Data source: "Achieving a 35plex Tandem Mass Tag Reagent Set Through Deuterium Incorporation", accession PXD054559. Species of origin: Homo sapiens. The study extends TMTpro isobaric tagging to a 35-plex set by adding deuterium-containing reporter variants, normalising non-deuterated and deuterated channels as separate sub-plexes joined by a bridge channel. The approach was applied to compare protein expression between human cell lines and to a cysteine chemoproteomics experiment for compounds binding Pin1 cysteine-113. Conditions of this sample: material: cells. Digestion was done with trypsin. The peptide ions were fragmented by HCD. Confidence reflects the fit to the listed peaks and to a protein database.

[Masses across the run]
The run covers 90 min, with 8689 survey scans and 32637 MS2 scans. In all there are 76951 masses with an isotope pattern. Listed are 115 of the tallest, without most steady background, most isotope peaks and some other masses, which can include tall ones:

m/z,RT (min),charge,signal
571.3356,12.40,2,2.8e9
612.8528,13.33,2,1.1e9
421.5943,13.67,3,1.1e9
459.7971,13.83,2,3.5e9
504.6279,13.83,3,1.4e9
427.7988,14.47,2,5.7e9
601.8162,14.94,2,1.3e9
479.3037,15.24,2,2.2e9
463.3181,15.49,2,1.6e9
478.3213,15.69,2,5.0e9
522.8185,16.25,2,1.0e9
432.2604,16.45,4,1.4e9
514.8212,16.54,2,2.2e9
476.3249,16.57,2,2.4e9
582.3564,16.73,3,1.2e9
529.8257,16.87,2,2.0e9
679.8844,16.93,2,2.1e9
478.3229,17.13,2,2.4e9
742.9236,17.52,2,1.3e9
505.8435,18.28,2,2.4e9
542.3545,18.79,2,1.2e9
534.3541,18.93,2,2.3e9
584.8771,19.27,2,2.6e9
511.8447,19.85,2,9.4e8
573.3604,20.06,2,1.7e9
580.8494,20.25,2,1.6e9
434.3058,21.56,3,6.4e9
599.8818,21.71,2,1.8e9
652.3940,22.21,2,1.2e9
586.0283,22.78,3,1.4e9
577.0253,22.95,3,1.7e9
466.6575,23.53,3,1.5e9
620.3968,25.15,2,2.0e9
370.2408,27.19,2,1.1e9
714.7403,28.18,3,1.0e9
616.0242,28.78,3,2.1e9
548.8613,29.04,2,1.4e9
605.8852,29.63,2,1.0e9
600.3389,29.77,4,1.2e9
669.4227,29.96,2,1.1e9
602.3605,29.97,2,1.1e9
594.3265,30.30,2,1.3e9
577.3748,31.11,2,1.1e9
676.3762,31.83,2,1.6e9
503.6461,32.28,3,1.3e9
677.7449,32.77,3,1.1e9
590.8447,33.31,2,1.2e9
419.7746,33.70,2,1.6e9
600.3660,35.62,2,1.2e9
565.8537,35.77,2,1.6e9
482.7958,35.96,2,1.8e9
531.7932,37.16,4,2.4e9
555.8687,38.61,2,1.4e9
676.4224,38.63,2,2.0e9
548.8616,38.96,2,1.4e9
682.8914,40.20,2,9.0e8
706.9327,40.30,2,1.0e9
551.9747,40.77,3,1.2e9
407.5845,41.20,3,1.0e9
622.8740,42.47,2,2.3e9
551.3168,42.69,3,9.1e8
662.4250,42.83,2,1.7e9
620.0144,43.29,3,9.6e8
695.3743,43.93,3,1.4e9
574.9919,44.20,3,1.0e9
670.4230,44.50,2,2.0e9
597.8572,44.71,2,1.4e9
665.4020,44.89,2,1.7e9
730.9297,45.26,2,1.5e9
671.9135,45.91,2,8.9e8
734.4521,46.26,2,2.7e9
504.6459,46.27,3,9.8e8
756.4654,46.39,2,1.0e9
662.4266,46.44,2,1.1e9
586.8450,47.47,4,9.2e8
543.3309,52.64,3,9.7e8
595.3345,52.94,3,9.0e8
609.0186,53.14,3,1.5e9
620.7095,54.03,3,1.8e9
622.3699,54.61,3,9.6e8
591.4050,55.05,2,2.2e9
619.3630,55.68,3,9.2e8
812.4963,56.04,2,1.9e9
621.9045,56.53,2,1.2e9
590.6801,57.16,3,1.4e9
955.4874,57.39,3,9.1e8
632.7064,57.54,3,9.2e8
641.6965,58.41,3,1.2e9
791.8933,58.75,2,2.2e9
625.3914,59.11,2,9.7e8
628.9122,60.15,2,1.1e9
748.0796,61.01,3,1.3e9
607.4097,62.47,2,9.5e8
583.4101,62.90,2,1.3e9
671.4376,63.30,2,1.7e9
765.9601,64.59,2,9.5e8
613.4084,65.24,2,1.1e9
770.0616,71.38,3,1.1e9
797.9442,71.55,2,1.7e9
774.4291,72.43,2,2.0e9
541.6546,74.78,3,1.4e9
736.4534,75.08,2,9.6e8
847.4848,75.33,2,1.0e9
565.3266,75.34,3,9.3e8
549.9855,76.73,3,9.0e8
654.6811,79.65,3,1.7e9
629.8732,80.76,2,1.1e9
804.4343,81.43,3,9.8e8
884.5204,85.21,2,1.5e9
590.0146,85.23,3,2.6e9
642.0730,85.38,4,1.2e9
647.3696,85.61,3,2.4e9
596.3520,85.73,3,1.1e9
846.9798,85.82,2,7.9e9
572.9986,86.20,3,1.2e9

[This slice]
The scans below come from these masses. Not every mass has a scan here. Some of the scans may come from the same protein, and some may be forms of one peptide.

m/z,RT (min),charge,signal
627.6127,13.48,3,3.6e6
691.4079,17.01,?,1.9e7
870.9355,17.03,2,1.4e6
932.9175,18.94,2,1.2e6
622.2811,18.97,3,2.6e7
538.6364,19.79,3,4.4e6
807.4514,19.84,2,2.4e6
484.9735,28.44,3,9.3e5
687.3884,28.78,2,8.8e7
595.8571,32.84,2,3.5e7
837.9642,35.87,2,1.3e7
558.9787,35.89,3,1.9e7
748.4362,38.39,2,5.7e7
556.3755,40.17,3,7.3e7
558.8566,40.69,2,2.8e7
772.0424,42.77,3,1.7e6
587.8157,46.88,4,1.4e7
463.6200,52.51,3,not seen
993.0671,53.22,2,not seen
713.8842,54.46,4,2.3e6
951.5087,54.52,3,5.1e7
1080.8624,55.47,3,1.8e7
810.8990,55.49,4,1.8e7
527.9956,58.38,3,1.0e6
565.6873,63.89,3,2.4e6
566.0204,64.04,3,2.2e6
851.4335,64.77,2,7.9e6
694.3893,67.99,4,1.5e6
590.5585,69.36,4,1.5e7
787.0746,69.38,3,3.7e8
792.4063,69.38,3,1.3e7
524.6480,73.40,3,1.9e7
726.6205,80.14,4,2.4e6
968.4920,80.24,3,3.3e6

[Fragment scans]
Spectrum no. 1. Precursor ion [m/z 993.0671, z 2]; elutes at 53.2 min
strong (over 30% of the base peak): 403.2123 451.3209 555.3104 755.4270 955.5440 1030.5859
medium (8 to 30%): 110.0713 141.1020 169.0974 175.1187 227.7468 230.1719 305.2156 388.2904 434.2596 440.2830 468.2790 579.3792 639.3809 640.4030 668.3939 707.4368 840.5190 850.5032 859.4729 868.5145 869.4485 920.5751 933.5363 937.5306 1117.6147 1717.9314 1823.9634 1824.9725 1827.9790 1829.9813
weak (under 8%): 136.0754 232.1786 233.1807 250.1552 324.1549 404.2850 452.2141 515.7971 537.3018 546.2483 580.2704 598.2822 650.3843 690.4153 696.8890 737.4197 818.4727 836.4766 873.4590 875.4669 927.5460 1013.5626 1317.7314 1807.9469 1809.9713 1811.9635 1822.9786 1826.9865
Peak annotations:
imm(Y)	136.0754
whole tag	305.2156
internal-PPE	324.1549
a1	440.2830
y1	451.3209
internal-PPEQ	452.2141
b1	468.2790
y6++	515.7971
b2-H2O	537.3018
b2	555.3104
y2	579.3792
internal-PPEQQ	580.2704
a3	640.4030
b3-H2O	650.3843
b3	668.3939
y3-NH3	690.4153
y3	707.4368
b4-H2O	737.4197
b4	755.4270
y4-H2O	818.4727
y4	836.4766
a5	840.5190
b5-H2O	850.5032
b5	868.5145
a6	927.5460
y5	933.5363
b6-H2O	937.5306
b6	955.5440
y6-NH3	1013.5626
y6	1030.5859
y7	1117.6147
y9	1317.7314
Candidate: (tmtpro)-YSISLSPPEQQK(tmtpro), secure

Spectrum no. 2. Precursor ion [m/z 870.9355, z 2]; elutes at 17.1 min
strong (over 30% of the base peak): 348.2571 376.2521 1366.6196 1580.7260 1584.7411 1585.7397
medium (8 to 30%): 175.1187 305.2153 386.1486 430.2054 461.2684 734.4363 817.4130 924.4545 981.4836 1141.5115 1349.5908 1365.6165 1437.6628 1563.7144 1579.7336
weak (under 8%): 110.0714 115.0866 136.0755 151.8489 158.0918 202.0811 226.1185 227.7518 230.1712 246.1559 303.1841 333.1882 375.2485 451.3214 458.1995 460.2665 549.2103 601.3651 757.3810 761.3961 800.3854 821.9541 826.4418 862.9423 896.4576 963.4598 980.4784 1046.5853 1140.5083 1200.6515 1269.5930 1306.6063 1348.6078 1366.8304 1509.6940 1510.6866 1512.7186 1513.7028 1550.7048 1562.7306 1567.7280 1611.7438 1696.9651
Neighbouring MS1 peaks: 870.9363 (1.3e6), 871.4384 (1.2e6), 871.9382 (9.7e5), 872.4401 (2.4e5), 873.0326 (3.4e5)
Peak annotations:
imm(Y)	136.0755
y1-NH3	158.0918
y1	175.1187
y2	246.1559
whole tag	305.2153
y3	333.1882
a1	348.2571
b1	376.2521
internal-PQC(cam)	386.1486
y4-NH3	430.2054
internal-PQC(cam)Y	549.2103
b3	601.3651
b4	761.3961
y8-NH3	800.3854
y8	817.4130
a5	896.4576
b5	924.4545
y9-NH3	963.4598
y9	980.4784
y10	1140.5083
y12	1365.6165
Candidate: (tmtpro)-APQC(cam)YPSSVNSAR, secure

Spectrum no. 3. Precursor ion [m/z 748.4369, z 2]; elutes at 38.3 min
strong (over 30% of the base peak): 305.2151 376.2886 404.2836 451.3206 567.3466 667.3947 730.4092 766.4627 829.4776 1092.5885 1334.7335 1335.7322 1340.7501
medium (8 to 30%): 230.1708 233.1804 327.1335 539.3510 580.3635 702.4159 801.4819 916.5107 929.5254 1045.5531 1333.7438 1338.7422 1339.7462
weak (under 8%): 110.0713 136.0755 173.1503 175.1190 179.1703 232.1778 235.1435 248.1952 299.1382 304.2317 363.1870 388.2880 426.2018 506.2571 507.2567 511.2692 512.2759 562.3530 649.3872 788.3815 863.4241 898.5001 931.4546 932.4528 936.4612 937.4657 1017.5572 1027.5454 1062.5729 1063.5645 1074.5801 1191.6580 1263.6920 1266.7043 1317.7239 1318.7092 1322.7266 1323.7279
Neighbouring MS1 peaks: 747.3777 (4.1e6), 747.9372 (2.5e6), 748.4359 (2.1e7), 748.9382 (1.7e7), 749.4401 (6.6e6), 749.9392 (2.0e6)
Peak annotations:
imm(Y)	136.0755
internal-YY-CO	299.1382
whole tag	305.2151
internal-YY	327.1335
a1	376.2886
b1	404.2836
internal-YYV	426.2018
y1	451.3206
a2	539.3510
y2-H2O	562.3530
b2	567.3466
y2	580.3635
y3-H2O	649.3872
y3	667.3947
a3	702.4159
b3	730.4092
y4	766.4627
a4	801.4819
b4	829.4776
b5-H2O	898.5001
b5	916.5107
y5	929.5254
a6	1017.5572
b6-H2O	1027.5454
b6	1045.5531
y6-H2O	1074.5801
y6	1092.5885
Candidate: (tmtpro)-VYYVSEK(tmtpro), secure

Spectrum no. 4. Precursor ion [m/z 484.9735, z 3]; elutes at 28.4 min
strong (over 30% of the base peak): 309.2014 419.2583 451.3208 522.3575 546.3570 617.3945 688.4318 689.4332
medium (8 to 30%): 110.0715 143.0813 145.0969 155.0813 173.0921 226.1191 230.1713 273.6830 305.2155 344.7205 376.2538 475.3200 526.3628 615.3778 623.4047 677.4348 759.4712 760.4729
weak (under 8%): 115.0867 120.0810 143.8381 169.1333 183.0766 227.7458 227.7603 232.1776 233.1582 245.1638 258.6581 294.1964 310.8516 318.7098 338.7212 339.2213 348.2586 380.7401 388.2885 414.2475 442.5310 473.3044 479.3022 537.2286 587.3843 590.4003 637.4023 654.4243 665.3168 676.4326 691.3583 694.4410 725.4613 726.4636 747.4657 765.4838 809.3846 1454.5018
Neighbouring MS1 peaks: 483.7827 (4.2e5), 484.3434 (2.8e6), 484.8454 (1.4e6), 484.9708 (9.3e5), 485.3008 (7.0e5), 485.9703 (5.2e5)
Peak annotations:
internal-AA-CO	115.0867
internal-AA	143.0813
internal-AT-CO	145.0969
internal-AT-H2O	155.0813
internal-AT	173.0921
whole tag	305.2155
y4-H2O++	338.7212
a1	348.2586
b1	376.2538
y1	451.3208
prec-NH3+++	479.3022
y2	522.3575
b3	546.3570
b4	617.3945
y4-H2O	676.4326
b5	688.4318
y4	694.4410
y5-H2O	747.4657
b6	759.4712
y5	765.4838
Candidate: (tmtpro)-AAVAAATAAK(tmtpro), uncertain or (tmtpro)-AAVAATAAAK(tmtpro), outside chance
The peaks leave doubt about the order of one residue pair.

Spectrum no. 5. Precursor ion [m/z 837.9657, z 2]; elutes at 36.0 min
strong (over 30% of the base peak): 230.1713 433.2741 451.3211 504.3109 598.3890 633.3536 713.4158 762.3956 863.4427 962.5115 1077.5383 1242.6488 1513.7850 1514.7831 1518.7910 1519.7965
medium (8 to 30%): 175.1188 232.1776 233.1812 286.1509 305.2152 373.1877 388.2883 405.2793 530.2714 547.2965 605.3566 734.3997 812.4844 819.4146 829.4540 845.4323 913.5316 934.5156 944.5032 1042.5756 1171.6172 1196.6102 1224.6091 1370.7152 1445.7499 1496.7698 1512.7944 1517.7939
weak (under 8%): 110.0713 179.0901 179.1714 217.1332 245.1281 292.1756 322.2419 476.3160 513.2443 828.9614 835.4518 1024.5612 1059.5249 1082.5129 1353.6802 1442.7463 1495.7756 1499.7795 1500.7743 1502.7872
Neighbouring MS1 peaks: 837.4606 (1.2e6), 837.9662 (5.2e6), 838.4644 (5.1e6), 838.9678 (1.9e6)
Peak annotations:
whole tag	305.2152
a1	405.2793
b1	433.2741
y1	451.3211
a2	476.3160
b2	504.3109
y2	598.3890
a3	605.3566
b3	633.3536
y3	713.4158
a4	734.3997
b4	762.3956
y4	812.4844
prec-H2O++	828.9614
prec-NH3++	829.4540
a5	835.4518
b5-H2O	845.4323
b5	863.4427
y5	913.5316
a6	934.5156
b6-H2O	944.5032
b6	962.5115
y6-H2O	1024.5612
y6	1042.5756
b7-H2O	1059.5249
b7	1077.5383
y7	1171.6172
a8	1196.6102
b8	1224.6091
y8	1242.6488
Candidate: (tmtpro)-QAEETVDFK(tmtpro), secure

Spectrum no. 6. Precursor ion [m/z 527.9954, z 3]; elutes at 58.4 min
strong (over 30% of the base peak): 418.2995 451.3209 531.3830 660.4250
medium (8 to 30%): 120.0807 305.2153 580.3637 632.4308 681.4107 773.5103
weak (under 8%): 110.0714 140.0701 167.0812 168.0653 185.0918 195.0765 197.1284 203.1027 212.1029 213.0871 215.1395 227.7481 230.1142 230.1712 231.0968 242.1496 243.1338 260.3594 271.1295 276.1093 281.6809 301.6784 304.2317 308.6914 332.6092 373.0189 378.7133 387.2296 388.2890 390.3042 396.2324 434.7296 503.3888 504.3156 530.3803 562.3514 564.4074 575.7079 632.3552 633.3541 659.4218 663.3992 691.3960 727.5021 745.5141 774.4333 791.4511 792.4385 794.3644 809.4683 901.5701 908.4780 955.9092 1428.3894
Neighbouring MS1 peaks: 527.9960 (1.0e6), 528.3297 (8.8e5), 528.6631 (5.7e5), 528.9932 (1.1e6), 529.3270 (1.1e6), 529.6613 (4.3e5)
Peak annotations:
internal-TE-CO	203.1027
internal-QT-H2O	212.1029
internal-TE-H2O	213.0871
internal-LE-CO	215.1395
internal-QT	230.1142
internal-TE	231.0968
internal-IQ	242.1496
internal-LE	243.1338
y2-H2O++	281.6809
whole tag	305.2153
a1	390.3042
y4-H2O++	396.2324
b1	418.2995
y1	451.3209
a2	503.3888
b2	531.3830
y2-H2O	562.3514
y2	580.3637
a3	632.4308
b3	660.4250
y3-H2O	663.3992
y3	681.4107
a4	745.5141
b4	773.5103
y4-NH3	792.4385
y4	809.4683
b5	901.5701
Candidate: (tmtpro)-LLEIQTEK(tmtpro), secure

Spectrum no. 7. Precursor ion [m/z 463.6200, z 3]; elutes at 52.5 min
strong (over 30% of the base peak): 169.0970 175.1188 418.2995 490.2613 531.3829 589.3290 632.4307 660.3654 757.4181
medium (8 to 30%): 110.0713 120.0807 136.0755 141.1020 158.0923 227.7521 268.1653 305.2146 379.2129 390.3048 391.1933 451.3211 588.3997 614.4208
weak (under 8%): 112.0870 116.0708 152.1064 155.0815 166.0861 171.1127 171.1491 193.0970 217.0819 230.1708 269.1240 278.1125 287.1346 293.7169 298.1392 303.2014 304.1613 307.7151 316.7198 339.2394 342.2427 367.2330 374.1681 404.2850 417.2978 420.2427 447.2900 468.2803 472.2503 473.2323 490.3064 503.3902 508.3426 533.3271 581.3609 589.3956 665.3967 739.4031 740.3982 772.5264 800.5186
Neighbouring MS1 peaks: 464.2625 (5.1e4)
Peak annotations:
imm(R-NH3)	112.0870
internal-PA-CO	141.1020
y1-NH3	158.0923
internal-PA	169.0970
internal-AV	171.1127
y1	175.1188
internal-SE	217.0819
internal-PAV	268.1653
y2-NH3	287.1346
y2	304.1613
whole tag	305.2146
internal-PAVV	367.2330
y3-NH3	374.1681
y7++	379.2129
a1	390.3048
y3	391.1933
b1	418.2995
y4-H2O	472.2503
y4-NH3	473.2323
y4	490.2613
a2	503.3902
b2	531.3829
y5	589.3290
b3-H2O	614.4208
b3	632.4307
y6	660.3654
y7-H2O	739.4031
y7-NH3	740.3982
y7	757.4181
a5	772.5264
b5	800.5186
Candidate: (tmtpro)-LITPAVVSER, secure

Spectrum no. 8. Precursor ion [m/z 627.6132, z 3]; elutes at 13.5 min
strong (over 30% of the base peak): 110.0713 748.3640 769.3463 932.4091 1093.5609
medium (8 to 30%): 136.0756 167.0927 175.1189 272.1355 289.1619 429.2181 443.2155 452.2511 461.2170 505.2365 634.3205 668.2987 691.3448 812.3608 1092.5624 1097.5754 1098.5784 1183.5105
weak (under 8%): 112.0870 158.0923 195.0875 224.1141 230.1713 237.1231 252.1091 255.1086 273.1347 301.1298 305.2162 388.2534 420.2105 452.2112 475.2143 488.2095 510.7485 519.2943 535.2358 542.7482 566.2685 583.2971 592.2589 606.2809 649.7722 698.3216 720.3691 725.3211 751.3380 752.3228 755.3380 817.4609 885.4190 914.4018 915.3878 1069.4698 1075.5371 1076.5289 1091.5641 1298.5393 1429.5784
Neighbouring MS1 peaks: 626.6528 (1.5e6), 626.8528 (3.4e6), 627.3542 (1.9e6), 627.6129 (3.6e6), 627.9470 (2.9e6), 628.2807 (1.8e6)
Peak annotations:
imm(H)	110.0713
imm(R-NH3)	112.0870
imm(Y)	136.0756
y1-NH3	158.0923
internal-GH-CO	167.0927
y1	175.1189
internal-GH	195.0875
internal-GGH	252.1091
y2-NH3	272.1355
internal-HY-CO	273.1347
y2	289.1619
internal-HY	301.1298
whole tag	305.2162
b1	452.2511
b6++	475.2143
y4-NH3	488.2095
y4	505.2365
b2-CH4SO	519.2943
y8++	535.2358
y10++	592.2589
prec-CH4SO+++	606.2809
b3-CH4SO	634.3205
y11++	649.7722
y5	668.2987
b4-CH4SO	691.3448
b3	698.3216
b5-CH4SO	748.3640
y6-H2O	751.3380
y6-NH3	752.3228
b4	755.3380
y6	769.3463
b5	812.3608
b6-CH4SO	885.4190
y7-H2O	914.4018
y7-NH3	915.3878
y7	932.4091
y8	1069.4698
y10	1183.5105
y11	1298.5393
y12	1429.5784
Candidate: (tmtpro)-M(ox)MN(deam)GGHYTYSENR, probable

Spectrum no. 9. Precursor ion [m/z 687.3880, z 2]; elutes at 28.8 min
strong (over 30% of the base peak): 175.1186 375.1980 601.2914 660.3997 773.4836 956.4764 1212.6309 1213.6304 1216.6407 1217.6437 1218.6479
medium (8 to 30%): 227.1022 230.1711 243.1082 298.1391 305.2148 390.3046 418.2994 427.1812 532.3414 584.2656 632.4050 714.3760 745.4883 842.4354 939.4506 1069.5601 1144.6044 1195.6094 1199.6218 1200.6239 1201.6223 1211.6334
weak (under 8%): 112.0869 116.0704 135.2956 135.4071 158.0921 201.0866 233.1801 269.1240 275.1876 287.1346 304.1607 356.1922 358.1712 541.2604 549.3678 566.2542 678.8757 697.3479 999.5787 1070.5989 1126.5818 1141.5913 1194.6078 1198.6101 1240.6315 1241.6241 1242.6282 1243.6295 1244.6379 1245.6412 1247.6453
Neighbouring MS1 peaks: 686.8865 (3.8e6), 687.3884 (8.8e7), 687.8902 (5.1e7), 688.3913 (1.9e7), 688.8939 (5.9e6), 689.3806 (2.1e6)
Peak annotations:
imm(R-NH3)	112.0869
y1-NH3	158.0921
y1	175.1186
y2-NH3	287.1346
internal-PEA	298.1391
y2	304.1607
whole tag	305.2148
internal-NQL	356.1922
y3-NH3	358.1712
y3	375.1980
a1	390.3046
b1	418.2994
internal-PEAE	427.1812
b2	532.3414
y5-NH3	584.2656
y5	601.2914
a3	632.4050
b3	660.3997
prec-NH3++	678.8757
y6-NH3	697.3479
y6	714.3760
a4	745.4883
b4	773.4836
y7	842.4354
y8-NH3	939.4506
y8	956.4764
b6	999.5787
Candidate: (tmtpro)-INQLPEAER, secure

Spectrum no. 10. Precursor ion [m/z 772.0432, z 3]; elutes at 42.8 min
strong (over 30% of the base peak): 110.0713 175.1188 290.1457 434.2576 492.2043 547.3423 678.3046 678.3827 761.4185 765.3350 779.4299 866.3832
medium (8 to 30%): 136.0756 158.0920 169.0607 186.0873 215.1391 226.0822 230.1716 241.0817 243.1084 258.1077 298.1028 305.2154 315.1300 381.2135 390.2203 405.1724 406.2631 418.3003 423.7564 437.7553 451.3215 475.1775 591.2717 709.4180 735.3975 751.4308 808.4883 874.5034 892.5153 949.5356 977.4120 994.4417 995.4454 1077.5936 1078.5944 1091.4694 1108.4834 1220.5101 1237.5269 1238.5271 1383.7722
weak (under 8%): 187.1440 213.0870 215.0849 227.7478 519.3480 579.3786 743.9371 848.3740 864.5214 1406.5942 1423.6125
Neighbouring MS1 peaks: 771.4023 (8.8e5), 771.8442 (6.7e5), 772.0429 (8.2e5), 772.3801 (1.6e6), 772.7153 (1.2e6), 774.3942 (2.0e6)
Peak annotations:
y1-NH3	158.0920
y1	175.1188
internal-GQ	186.0873
internal-TL-CO	187.1440
internal-TL	215.1391
internal-NQ	243.1084
internal-QE	258.1077
y2	290.1457
whole tag	305.2154
internal-GQE	315.1300
y3	405.1724
a1	406.2631
b1	434.2576
y4-NH3	475.1775
y4	492.2043
a2	519.3480
b2	547.3423
y5	591.2717
y6	678.3046
b3	678.3827
a4	751.4308
b4-H2O	761.4185
y7	765.3350
b4	779.4299
y8-H2O	848.3740
a5	864.5214
y8	866.3832
b5-H2O	874.5034
b5	892.5153
b6	949.5356
y9-NH3	977.4120
y9	994.4417
b7	1077.5936
b7 iso1	1078.5944
y10-NH3	1091.4694
y10	1108.4834
y11-NH3	1220.5101
y11	1237.5269
y11 iso1	1238.5271
Candidate: (tmtpro)-EIMTLGQENQTSSVSDDR, secure

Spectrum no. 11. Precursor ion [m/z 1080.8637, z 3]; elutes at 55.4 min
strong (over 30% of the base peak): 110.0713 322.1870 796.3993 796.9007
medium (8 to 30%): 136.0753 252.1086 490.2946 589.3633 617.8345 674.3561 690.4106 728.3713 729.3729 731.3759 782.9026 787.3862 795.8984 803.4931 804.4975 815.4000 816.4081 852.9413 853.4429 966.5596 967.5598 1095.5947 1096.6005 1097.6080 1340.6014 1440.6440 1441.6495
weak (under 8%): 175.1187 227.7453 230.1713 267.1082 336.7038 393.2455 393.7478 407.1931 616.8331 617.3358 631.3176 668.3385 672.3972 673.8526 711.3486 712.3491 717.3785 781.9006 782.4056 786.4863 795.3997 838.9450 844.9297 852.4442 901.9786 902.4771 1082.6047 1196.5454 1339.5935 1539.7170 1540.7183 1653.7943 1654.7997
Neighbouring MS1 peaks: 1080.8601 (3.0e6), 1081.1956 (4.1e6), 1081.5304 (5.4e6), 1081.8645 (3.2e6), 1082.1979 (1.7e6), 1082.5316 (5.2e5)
Peak annotations:
imm(H)	110.0713
imm(Y)	136.0753
y1	175.1187
y2	322.1870
internal-PPPD	407.1931
b2	490.2946
b3	589.3633
b8++	616.8331
y5	631.3176
b4-H2O	672.3972
b9++	673.8526
b4	690.4106
y6-NH3	711.3486
y6	728.3713
b11++	795.3997
b5	803.4931
y7	815.4000
b6	966.5596
b6 iso1	967.5598
b7	1095.5947
Candidate: (tmtpro)-GQVTLYEHNNELVTGSSYESPPPDFR, secure

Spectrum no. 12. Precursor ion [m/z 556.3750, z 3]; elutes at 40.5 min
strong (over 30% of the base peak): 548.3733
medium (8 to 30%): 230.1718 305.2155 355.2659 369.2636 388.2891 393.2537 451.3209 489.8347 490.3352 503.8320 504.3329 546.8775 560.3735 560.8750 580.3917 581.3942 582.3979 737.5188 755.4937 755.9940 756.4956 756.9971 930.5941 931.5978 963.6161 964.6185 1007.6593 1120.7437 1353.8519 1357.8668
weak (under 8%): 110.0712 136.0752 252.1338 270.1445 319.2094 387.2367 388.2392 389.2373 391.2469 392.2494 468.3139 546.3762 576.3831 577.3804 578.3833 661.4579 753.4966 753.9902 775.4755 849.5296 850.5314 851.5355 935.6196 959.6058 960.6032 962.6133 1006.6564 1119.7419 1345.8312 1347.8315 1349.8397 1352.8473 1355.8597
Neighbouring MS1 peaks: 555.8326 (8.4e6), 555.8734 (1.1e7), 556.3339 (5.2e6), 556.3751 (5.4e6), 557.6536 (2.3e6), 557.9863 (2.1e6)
Peak annotations:
internal-PTA-H2O	252.1338
internal-PTA	270.1445
whole tag	305.2155
b1++	369.2636
y1	451.3209
b3++	468.3139
b4++	503.8320
y2	548.3733
b5++	560.3735
y3	661.4579
b1	737.5188
y6	930.5941
b3	935.6196
b4	1006.6564
b5	1119.7419
Candidate: (tmtpro)-K(tmtpro)PTAIPK(tmtpro), secure

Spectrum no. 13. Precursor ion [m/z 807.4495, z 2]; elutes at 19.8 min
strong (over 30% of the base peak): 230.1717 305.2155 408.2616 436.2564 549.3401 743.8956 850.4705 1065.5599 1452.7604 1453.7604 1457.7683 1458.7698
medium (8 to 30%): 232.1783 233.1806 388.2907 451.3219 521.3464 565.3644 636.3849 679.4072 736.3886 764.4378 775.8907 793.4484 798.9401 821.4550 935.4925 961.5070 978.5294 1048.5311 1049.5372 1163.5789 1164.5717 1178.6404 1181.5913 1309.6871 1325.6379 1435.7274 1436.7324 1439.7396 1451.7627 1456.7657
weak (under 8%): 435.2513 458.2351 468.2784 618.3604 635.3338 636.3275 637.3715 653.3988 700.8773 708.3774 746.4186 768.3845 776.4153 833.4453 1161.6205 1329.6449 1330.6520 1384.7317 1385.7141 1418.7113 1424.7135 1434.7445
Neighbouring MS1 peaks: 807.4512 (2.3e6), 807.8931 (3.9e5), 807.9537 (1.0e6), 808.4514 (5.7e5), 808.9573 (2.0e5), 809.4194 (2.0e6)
Peak annotations:
whole tag	305.2155
a1	408.2616
b1	436.2564
y1	451.3219
a2	521.3464
b2	549.3401
y2	565.3644
b3-H2O	618.3604
y3	679.4072
b4-H2O	746.4186
b4	764.4378
y4-NH3	776.4153
y4	793.4484
prec-NH3++	798.9401
b5	821.4550
y5-NH3	833.4453
y5	850.4705
b6	935.4925
y6-NH3	961.5070
y6	978.5294
y7-NH3	1048.5311
b7	1049.5372
y7	1065.5599
y8-NH3	1161.6205
b8	1163.5789
y8	1178.6404
Candidate: (tmtpro)-MISQGNNNK(tmtpro), secure

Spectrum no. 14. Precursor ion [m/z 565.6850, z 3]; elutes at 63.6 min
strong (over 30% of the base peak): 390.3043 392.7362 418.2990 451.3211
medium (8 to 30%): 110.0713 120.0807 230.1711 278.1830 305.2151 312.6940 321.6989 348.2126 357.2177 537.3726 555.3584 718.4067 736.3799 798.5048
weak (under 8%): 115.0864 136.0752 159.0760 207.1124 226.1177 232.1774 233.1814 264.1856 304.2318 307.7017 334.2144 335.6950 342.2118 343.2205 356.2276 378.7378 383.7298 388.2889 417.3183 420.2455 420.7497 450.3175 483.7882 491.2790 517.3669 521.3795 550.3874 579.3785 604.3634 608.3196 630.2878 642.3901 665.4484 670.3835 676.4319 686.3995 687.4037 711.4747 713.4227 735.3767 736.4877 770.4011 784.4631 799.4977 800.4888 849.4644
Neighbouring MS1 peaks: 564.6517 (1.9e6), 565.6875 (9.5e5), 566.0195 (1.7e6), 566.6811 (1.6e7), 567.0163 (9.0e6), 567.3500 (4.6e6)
Peak annotations:
imm(H)	110.0713
imm(F)	120.0807
internal-SA	159.0760
b2++	278.1830
whole tag	305.2151
b3-H2O++	312.6940
b3++	321.6989
b4-H2O++	348.2126
b4++	357.2177
b5-H2O++	383.7298
a1	390.3043
b5++	392.7362
b1	418.2990
y1	451.3211
b7-H2O++	483.7882
b2	555.3584
b3	642.3901
y3	711.4747
b4	713.4227
b5	784.4631
y4	798.5048
Candidate: (tmtpro)-IHSAALSFLK(tmtpro), secure

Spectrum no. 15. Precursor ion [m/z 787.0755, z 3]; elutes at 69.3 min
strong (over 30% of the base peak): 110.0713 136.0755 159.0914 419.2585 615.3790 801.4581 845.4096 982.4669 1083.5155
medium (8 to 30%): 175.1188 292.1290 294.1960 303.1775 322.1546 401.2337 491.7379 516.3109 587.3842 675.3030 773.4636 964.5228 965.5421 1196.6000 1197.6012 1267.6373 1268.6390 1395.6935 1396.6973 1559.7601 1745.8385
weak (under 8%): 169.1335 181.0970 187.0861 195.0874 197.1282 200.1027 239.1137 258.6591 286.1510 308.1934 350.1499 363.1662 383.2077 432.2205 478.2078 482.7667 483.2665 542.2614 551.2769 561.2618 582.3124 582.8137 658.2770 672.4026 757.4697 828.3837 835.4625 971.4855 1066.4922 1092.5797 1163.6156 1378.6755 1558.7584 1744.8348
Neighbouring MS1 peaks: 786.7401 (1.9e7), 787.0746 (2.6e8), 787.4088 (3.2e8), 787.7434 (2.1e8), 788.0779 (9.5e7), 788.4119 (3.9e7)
Peak annotations:
imm(H)	110.0713
imm(Y)	136.0755
imm(W)	159.0914
internal-PV-CO	169.1335
y1	175.1188
internal-HG	195.0874
internal-PV	197.1282
internal-QA	200.1027
internal-TH	239.1137
y2-NH3	286.1510
internal-YQ	292.1290
y2	303.1775
internal-WY-CO	322.1546
internal-WY	350.1499
internal-YQA	363.1662
internal-PVW	383.2077
b1	419.2585
y3	432.2205
internal-WYQ	478.2078
y8++	491.7379
b2	516.3109
y9++	542.2614
y4	561.2618
a3	587.3842
b3	615.3790
y5-NH3	658.2770
y5	675.3030
a4	773.4636
b4	801.4581
y7-NH3	828.3837
y7	845.4096
b5	964.5228
y8	982.4669
y9-NH3	1066.4922
y9	1083.5155
b6	1092.5797
b7	1163.6156
y10	1196.6000
y10 iso1	1197.6012
y11	1267.6373
y11 iso1	1268.6390
y12-NH3	1378.6755
y12	1395.6935
y12 iso1	1396.6973
y13	1558.7584
y14	1744.8348
Candidate: (tmtpro)-NPVWYQALTHGLNEEQR, secure

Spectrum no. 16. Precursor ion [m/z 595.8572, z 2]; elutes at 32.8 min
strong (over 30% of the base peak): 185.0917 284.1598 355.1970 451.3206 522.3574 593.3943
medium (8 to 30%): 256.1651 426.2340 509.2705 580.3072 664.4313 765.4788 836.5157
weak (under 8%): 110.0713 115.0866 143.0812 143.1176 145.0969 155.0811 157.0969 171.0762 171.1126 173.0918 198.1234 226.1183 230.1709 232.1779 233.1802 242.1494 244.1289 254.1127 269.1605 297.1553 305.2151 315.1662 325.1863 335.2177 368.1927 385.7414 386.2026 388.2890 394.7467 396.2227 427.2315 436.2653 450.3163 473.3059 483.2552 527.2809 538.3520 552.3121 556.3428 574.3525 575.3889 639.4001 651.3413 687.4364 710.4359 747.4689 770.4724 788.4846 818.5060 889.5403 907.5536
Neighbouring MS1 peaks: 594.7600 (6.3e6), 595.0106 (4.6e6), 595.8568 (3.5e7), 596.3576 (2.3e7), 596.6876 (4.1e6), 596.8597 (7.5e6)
Peak annotations:
internal-AA-CO	115.0866
internal-AA	143.0812
internal-AV-CO	143.1176
internal-AT-CO	145.0969
internal-AT-H2O	155.0811
a2	157.0969
internal-AV	171.1126
internal-AT	173.0918
b2	185.0917
internal-AAT-H2O	226.1183
internal-AVA	242.1494
internal-AAT	244.1289
a3	256.1651
b3	284.1598
whole tag	305.2151
internal-AATA	315.1662
b4	355.1970
b5	426.2340
y1	451.3206
b6-H2O	509.2705
y2	522.3574
b6	527.2809
b7-H2O	580.3072
y3	593.3943
b8-H2O	651.3413
y4	664.4313
y5-H2O	747.4689
y5	765.4788
y6-H2O	818.5060
y6	836.5157
y7-H2O	889.5403
y7	907.5536
Candidate: (ac)-AAVAATAAAK(tmtpro), secure

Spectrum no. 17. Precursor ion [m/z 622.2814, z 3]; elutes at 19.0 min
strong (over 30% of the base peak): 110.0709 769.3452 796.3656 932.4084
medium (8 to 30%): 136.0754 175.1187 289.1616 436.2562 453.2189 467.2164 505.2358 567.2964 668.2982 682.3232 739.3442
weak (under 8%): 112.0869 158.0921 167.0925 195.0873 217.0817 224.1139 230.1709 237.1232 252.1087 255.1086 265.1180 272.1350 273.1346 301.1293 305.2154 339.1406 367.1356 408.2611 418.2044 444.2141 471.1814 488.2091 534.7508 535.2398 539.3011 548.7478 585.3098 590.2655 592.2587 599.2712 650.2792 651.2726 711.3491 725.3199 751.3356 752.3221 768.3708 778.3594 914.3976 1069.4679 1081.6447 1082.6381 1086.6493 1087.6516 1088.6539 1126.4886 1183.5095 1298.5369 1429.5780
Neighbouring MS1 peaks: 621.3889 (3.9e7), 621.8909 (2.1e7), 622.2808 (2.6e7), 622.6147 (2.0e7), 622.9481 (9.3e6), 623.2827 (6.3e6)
Compared with scan 8, the neutral mass is about 16.00 Da lighter. The peaks in common include that scan's y6, y7, y8, y8++, y10, y10++, y11 and y12. Shifted by that mass, divided by the ion's charge: that scan's b1 to 436.2562, b3 to 682.3232, b4 to 739.3442, b5 to 796.3656, b6++ to 467.2164.
Peak annotations:
imm(H)	110.0709
imm(R-NH3)	112.0869
imm(Y)	136.0754
y1-NH3	158.0921
internal-GH-CO	167.0925
y1	175.1187
internal-GH	195.0873
internal-SE	217.0817
internal-YT-CO	237.1232
internal-GGH	252.1087
internal-YT	265.1180
y2-NH3	272.1350
internal-HY-CO	273.1346
y2	289.1616
internal-HY	301.1293
whole tag	305.2154
internal-N(deam)GGH	367.1356
a1	408.2611
y3	418.2044
b1	436.2562
b6++	467.2164
y4-NH3	488.2091
y4	505.2358
y8++	535.2398
a2	539.3011
b7++	548.7478
b2	567.2964
b8-H2O++	590.2655
y10++	592.2587
b8++	599.2712
y5-NH3	651.2726
y5	668.2982
b3	682.3232
a4	711.3491
b4	739.3442
y6-H2O	751.3356
y6-NH3	752.3221
a5	768.3708
y6	769.3452
b5-H2O	778.3594
b5	796.3656
y7-H2O	914.3976
y7	932.4084
y8	1069.4679
y9	1126.4886
y10	1183.5095
y11	1298.5369
y12	1429.5780
Candidate: (tmtpro)-MMN(deam)GGHYTYSENR, secure

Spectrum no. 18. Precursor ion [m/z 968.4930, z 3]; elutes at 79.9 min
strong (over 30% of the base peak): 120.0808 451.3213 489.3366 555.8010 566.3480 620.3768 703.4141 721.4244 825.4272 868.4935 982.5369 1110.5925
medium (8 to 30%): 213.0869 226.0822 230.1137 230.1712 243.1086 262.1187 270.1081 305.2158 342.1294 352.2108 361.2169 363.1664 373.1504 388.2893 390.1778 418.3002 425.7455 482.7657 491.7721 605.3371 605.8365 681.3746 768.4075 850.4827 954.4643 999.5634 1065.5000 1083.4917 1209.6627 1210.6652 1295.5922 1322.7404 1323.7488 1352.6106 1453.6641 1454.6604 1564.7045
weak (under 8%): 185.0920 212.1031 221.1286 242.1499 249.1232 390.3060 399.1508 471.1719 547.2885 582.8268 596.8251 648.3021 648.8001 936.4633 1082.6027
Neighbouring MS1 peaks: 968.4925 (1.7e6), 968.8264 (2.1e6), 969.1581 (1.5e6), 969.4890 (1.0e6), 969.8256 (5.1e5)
Peak annotations:
imm(F)	120.0808
internal-PD-CO	185.0920
internal-QT-H2O	212.1031
internal-PD	213.0869
internal-TF-CO	221.1286
internal-QT	230.1137
internal-IQ	242.1499
internal-NQ	243.1086
internal-TF	249.1232
internal-FN	262.1187
internal-GPD	270.1081
whole tag	305.2158
internal-PDE	342.1294
internal-TFN	363.1664
internal-FNQ	390.1778
a1	390.3060
internal-GPDE	399.1508
b1	418.3002
y1	451.3213
internal-PDEE	471.1719
b2	489.3366
y2	566.3480
b3	620.3768
y9++	648.3021
y9++ iso1	648.8001
y3	681.3746
b4-H2O	703.4141
b4	721.4244
y4	768.4075
y5	825.4272
b5-H2O	850.4827
b5	868.4935
y6-H2O	936.4633
y6	954.4643
b6	982.5369
y7-H2O	1065.5000
a7	1082.6027
b7	1110.5925
b8	1209.6627
b8 iso1	1210.6652
y9	1295.5922
b9	1322.7404
b9 iso1	1323.7488
y10	1352.6106
y11	1453.6641
y11 iso1	1454.6604
y12-NH3	1564.7045
Candidate: (tmtpro)-LAMTFNQVIQTGPDEEGSDDK(tmtpro), secure

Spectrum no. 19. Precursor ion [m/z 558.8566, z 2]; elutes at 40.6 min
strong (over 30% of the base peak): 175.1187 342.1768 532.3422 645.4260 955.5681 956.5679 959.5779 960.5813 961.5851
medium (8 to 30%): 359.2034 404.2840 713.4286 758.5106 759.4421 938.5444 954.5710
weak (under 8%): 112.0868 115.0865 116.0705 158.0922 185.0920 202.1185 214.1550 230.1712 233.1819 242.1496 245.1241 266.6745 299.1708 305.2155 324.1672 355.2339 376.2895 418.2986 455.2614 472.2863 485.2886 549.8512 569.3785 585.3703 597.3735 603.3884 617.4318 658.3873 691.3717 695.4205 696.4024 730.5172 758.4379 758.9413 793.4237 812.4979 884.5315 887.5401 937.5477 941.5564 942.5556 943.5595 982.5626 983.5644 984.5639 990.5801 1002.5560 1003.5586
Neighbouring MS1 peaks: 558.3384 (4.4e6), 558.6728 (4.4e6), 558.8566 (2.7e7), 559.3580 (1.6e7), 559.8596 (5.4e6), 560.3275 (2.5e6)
Peak annotations:
imm(R-NH3)	112.0868
y1-NH3	158.0922
y1	175.1187
y2-NH3	245.1241
whole tag	305.2155
y3-NH3	342.1768
internal-QLL	355.2339
y3	359.2034
a1	376.2895
b1	404.2840
y4-NH3	455.2614
y4	472.2863
b2	532.3422
prec-H2O++	549.8512
y5	585.3703
a3	617.4318
b3	645.4260
y6-H2O	695.4205
y6-NH3	696.4024
y6	713.4286
a4	730.5172
b4	758.5106
Candidate: (tmtpro)-VQLLPSR, secure

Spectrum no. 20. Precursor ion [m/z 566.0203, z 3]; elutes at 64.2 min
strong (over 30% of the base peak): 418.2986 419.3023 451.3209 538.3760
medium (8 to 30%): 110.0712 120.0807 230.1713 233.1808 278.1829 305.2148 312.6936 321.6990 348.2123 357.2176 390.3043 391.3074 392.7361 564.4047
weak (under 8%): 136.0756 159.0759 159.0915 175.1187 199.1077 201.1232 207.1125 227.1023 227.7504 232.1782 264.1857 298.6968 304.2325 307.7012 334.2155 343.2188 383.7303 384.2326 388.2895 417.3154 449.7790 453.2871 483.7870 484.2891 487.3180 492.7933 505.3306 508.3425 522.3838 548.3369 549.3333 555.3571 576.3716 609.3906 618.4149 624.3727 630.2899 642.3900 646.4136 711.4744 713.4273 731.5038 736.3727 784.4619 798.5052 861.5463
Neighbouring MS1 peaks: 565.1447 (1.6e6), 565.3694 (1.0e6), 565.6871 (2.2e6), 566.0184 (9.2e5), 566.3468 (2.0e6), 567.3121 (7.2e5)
Peak annotations:
imm(H)	110.0712
imm(F)	120.0807
internal-SA	159.0759
internal-LS	201.1232
b2++	278.1829
whole tag	305.2148
b3-H2O++	312.6936
b3++	321.6990
b4-H2O++	348.2123
b4++	357.2176
b5-H2O++	383.7303
b5-H2O++ iso1	384.2326
a1	390.3043
b5++	392.7361
b1	418.2986
y1	451.3209
b7-H2O++	483.7870
b7-H2O++ iso1	484.2891
b7++	492.7933
b2	555.3571
y2	564.4047
b3	642.3900
y3	711.4744
b4	713.4273
b5	784.4619
y4	798.5052
Candidate: (tmtpro)-IHSAALSFLK(tmtpro) selected as M+1, secure

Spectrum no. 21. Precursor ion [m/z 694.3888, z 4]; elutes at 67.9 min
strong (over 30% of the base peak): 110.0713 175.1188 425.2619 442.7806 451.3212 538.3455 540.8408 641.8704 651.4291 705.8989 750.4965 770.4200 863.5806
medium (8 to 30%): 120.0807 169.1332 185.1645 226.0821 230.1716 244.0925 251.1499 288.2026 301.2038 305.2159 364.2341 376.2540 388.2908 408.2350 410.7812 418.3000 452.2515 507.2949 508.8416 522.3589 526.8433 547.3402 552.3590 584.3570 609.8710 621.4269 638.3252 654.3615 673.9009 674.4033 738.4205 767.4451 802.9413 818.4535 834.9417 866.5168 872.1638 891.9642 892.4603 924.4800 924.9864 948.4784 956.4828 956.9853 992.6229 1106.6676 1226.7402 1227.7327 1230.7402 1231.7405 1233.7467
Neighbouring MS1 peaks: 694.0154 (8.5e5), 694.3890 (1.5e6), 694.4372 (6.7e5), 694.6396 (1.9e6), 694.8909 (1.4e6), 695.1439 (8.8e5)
Peak annotations:
imm(H)	110.0713
y1	175.1188
internal-DQ	244.0925
internal-LH	251.1499
y2	288.2026
whole tag	305.2159
internal-ILH	364.2341
y3-NH3	408.2350
y3	425.2619
b2++	442.7806
b1	452.2515
y4	538.3455
b4++	540.8408
b5++	584.3570
b6++	641.8704
y5	651.4291
b7++	705.8989
y6	750.4965
b8++	770.4200
b9++	834.9417
y7	863.5806
b10++	891.9642
b10++ iso1	892.4603
b11++	956.4828
b11++ iso1	956.9853
y8	992.6229
y9	1106.6676
Candidate: (tmtpro)-M(ox)K(tmtpro)PVSDQEENELVILHLR, secure

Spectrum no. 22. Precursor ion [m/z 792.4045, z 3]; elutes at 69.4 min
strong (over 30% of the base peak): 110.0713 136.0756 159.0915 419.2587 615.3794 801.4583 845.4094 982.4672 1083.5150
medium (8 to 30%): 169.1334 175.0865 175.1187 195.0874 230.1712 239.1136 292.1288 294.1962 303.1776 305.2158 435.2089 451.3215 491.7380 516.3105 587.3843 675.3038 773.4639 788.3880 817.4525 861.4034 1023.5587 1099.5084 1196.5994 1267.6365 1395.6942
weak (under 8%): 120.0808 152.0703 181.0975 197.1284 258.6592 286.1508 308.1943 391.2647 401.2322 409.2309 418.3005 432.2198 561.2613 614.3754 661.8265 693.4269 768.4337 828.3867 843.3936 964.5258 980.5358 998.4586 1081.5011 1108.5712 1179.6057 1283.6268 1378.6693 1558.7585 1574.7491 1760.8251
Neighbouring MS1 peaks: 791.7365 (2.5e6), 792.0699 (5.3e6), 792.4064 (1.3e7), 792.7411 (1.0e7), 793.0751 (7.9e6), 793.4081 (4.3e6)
Compared with scan 15, the neutral mass is about 15.99 Da heavier. Recurring here: scan 15's y7, y8, y8++, y9, y10, y11, y12 and y13. Shifted by that mass: scan 15's b4 to 817.4525, b6 to 1108.5712, b7 to 1179.6057, y14 to 1760.8251.
Peak annotations:
imm(H)	110.0713
imm(Y)	136.0756
imm(W)	159.0915
internal-PV-CO	169.1334
y1	175.1187
internal-HG	195.0874
internal-PV	197.1284
internal-TH	239.1136
y2-NH3	286.1508
internal-YQ	292.1288
y2	303.1776
whole tag	305.2158
a1	391.2647
b1	419.2587
y3	432.2198
y8++	491.7380
b2	516.3105
y4	561.2613
a3	587.3843
b3	615.3794
y5	675.3038
y6	788.3880
b4	817.4525
y7-NH3	828.3867
y7	845.4094
y8	982.4672
y9	1083.5150
b6	1108.5712
b7	1179.6057
y10	1196.5994
y11	1267.6365
y12-NH3	1378.6693
y12	1395.6942
y13	1558.7585
y14	1760.8251
Candidate: (tmtpro)-NPVW(ox)YQALTHGLNEEQR, favoured

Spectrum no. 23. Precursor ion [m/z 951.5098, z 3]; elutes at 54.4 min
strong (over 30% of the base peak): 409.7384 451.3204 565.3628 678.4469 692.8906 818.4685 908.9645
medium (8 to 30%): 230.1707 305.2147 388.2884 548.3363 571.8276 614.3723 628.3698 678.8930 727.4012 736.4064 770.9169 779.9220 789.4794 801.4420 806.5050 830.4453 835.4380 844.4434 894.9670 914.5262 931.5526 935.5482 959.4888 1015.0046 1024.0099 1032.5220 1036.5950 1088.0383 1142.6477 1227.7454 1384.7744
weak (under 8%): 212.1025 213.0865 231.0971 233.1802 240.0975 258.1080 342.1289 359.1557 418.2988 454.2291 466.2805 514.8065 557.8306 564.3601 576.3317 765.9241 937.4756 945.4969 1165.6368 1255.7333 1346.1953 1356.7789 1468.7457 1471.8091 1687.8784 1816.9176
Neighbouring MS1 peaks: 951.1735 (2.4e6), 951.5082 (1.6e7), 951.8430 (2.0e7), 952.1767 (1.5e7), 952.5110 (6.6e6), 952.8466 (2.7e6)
Peak annotations:
internal-PN	212.1025
internal-ET-H2O	213.0865
internal-ET	231.0971
internal-EQ-H2O	240.0975
internal-EQ	258.1080
whole tag	305.2147
internal-TEQ	359.1557
b4++	409.7384
b1	418.2988
y1	451.3204
internal-PNLE	454.2291
b5++	466.2805
b6++	514.8065
y2-NH3	548.3363
y2	565.3628
b7++	571.8276
b8++	628.3698
y3	678.4469
b9++	692.8906
b10-H2O++	727.4012
b10++	736.4064
b11-H2O++	770.9169
b11++	779.9220
y4-NH3	789.4794
b4-NH3	801.4420
y4	806.5050
b4	818.4685
b12-H2O++	835.4380
b12++	844.4434
b13++	908.9645
b5-NH3	914.5262
b5	931.5526
y5	935.5482
prec-H2O+++	945.4969
b14++	959.4888
b15-H2O++	1015.0046
b15++	1024.0099
y6	1036.5950
b16++	1088.0383
b7	1142.6477
y7	1165.6368
a8	1227.7454
b8	1255.7333
a9	1356.7789
b9	1384.7744
y10	1468.7457
b10	1471.8091
b12	1687.8784
b13	1816.9176
Candidate: (tmtpro)-IREDLPNLESSEETEQINK(tmtpro), secure

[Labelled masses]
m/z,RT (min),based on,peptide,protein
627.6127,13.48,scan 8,(tmtpro)-M(ox)MN(deam)GGHYTYSENR,PARK7
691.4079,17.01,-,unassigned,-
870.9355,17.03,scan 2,(tmtpro)-APQC(cam)YPSSVNSAR,CNOT10
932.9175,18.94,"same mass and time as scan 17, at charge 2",(tmtpro)-MMN(deam)GGHYTYSENR,PARK7
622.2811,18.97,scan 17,(tmtpro)-MMN(deam)GGHYTYSENR,PARK7
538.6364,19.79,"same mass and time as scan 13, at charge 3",(tmtpro)-MISQGNNNK(tmtpro),CNOT10
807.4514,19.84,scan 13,(tmtpro)-MISQGNNNK(tmtpro),CNOT10
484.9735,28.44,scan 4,(tmtpro)-AAVAAATAAK(tmtpro) (uncertain),-
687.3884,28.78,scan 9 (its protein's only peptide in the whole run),(tmtpro)-INQLPEAER,TMEM126A (rests on one peptide)
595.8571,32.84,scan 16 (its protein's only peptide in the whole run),(ac)-AAVAATAAAK(tmtpro),HACD2 (rests on one peptide)
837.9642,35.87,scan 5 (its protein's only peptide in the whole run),(tmtpro)-QAEETVDFK(tmtpro),NOM1 (rests on one peptide)
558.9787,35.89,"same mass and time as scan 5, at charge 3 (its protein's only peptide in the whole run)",(tmtpro)-QAEETVDFK(tmtpro),NOM1 (rests on one peptide)
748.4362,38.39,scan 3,(tmtpro)-VYYVSEK(tmtpro),NIP7
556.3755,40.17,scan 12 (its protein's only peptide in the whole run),(tmtpro)-K(tmtpro)PTAIPK(tmtpro),CD99 (rests on one peptide)
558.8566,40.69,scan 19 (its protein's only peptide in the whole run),(tmtpro)-VQLLPSR,POM121 (or a close relative) (rests on one peptide)
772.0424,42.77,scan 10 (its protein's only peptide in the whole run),(tmtpro)-EIMTLGQENQTSSVSDDR,SENP5 (rests on one peptide)
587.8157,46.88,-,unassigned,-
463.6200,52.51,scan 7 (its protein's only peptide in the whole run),(tmtpro)-LITPAVVSER,RPS25 (rests on one peptide)
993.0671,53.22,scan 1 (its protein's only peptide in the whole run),(tmtpro)-YSISLSPPEQQK(tmtpro),ACAP2 (rests on one peptide)
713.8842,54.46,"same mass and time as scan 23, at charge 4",(tmtpro)-IREDLPNLESSEETEQINK(tmtpro),VPS35
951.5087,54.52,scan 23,(tmtpro)-IREDLPNLESSEETEQINK(tmtpro),VPS35
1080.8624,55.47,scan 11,(tmtpro)-GQVTLYEHNNELVTGSSYESPPPDFR,AAAS
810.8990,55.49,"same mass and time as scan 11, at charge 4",(tmtpro)-GQVTLYEHNNELVTGSSYESPPPDFR,AAAS
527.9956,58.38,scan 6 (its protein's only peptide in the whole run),(tmtpro)-LLEIQTEK(tmtpro),CENPH (rests on one peptide)
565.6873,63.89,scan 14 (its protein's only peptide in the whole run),(tmtpro)-IHSAALSFLK(tmtpro),LRRC8C (rests on one peptide)
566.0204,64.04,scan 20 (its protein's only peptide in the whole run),(tmtpro)-IHSAALSFLK(tmtpro) selected as M+1,LRRC8C (rests on one peptide)
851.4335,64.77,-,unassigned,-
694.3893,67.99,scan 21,(tmtpro)-M(ox)K(tmtpro)PVSDQEENELVILHLR,TBC1D4
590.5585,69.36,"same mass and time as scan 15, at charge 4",(tmtpro)-NPVWYQALTHGLNEEQR,IPO7
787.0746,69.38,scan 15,(tmtpro)-NPVWYQALTHGLNEEQR,IPO7
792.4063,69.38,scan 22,(tmtpro)-NPVW(ox)YQALTHGLNEEQR (uncertain),"IPO7, if the peptide is right"
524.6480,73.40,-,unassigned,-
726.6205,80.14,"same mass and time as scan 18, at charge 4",(tmtpro)-LAMTFNQVIQTGPDEEGSDDK(tmtpro),IPO7
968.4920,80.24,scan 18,(tmtpro)-LAMTFNQVIQTGPDEEGSDDK(tmtpro),IPO7

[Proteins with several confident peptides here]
- Scans 2 and 13: 2 peptides of CCR4-NOT transcription complex subunit 10 (CNOT10, Q9H9A5). These scans cover residues 178-186 and 630-642 of its 744 residues.
- Scans 15 and 18: 2 peptides of Importin-7 (IPO7, O95373). These scans cover residues 584-604 and 973-989 of its 1038 residues. Scan 22 may belong here too.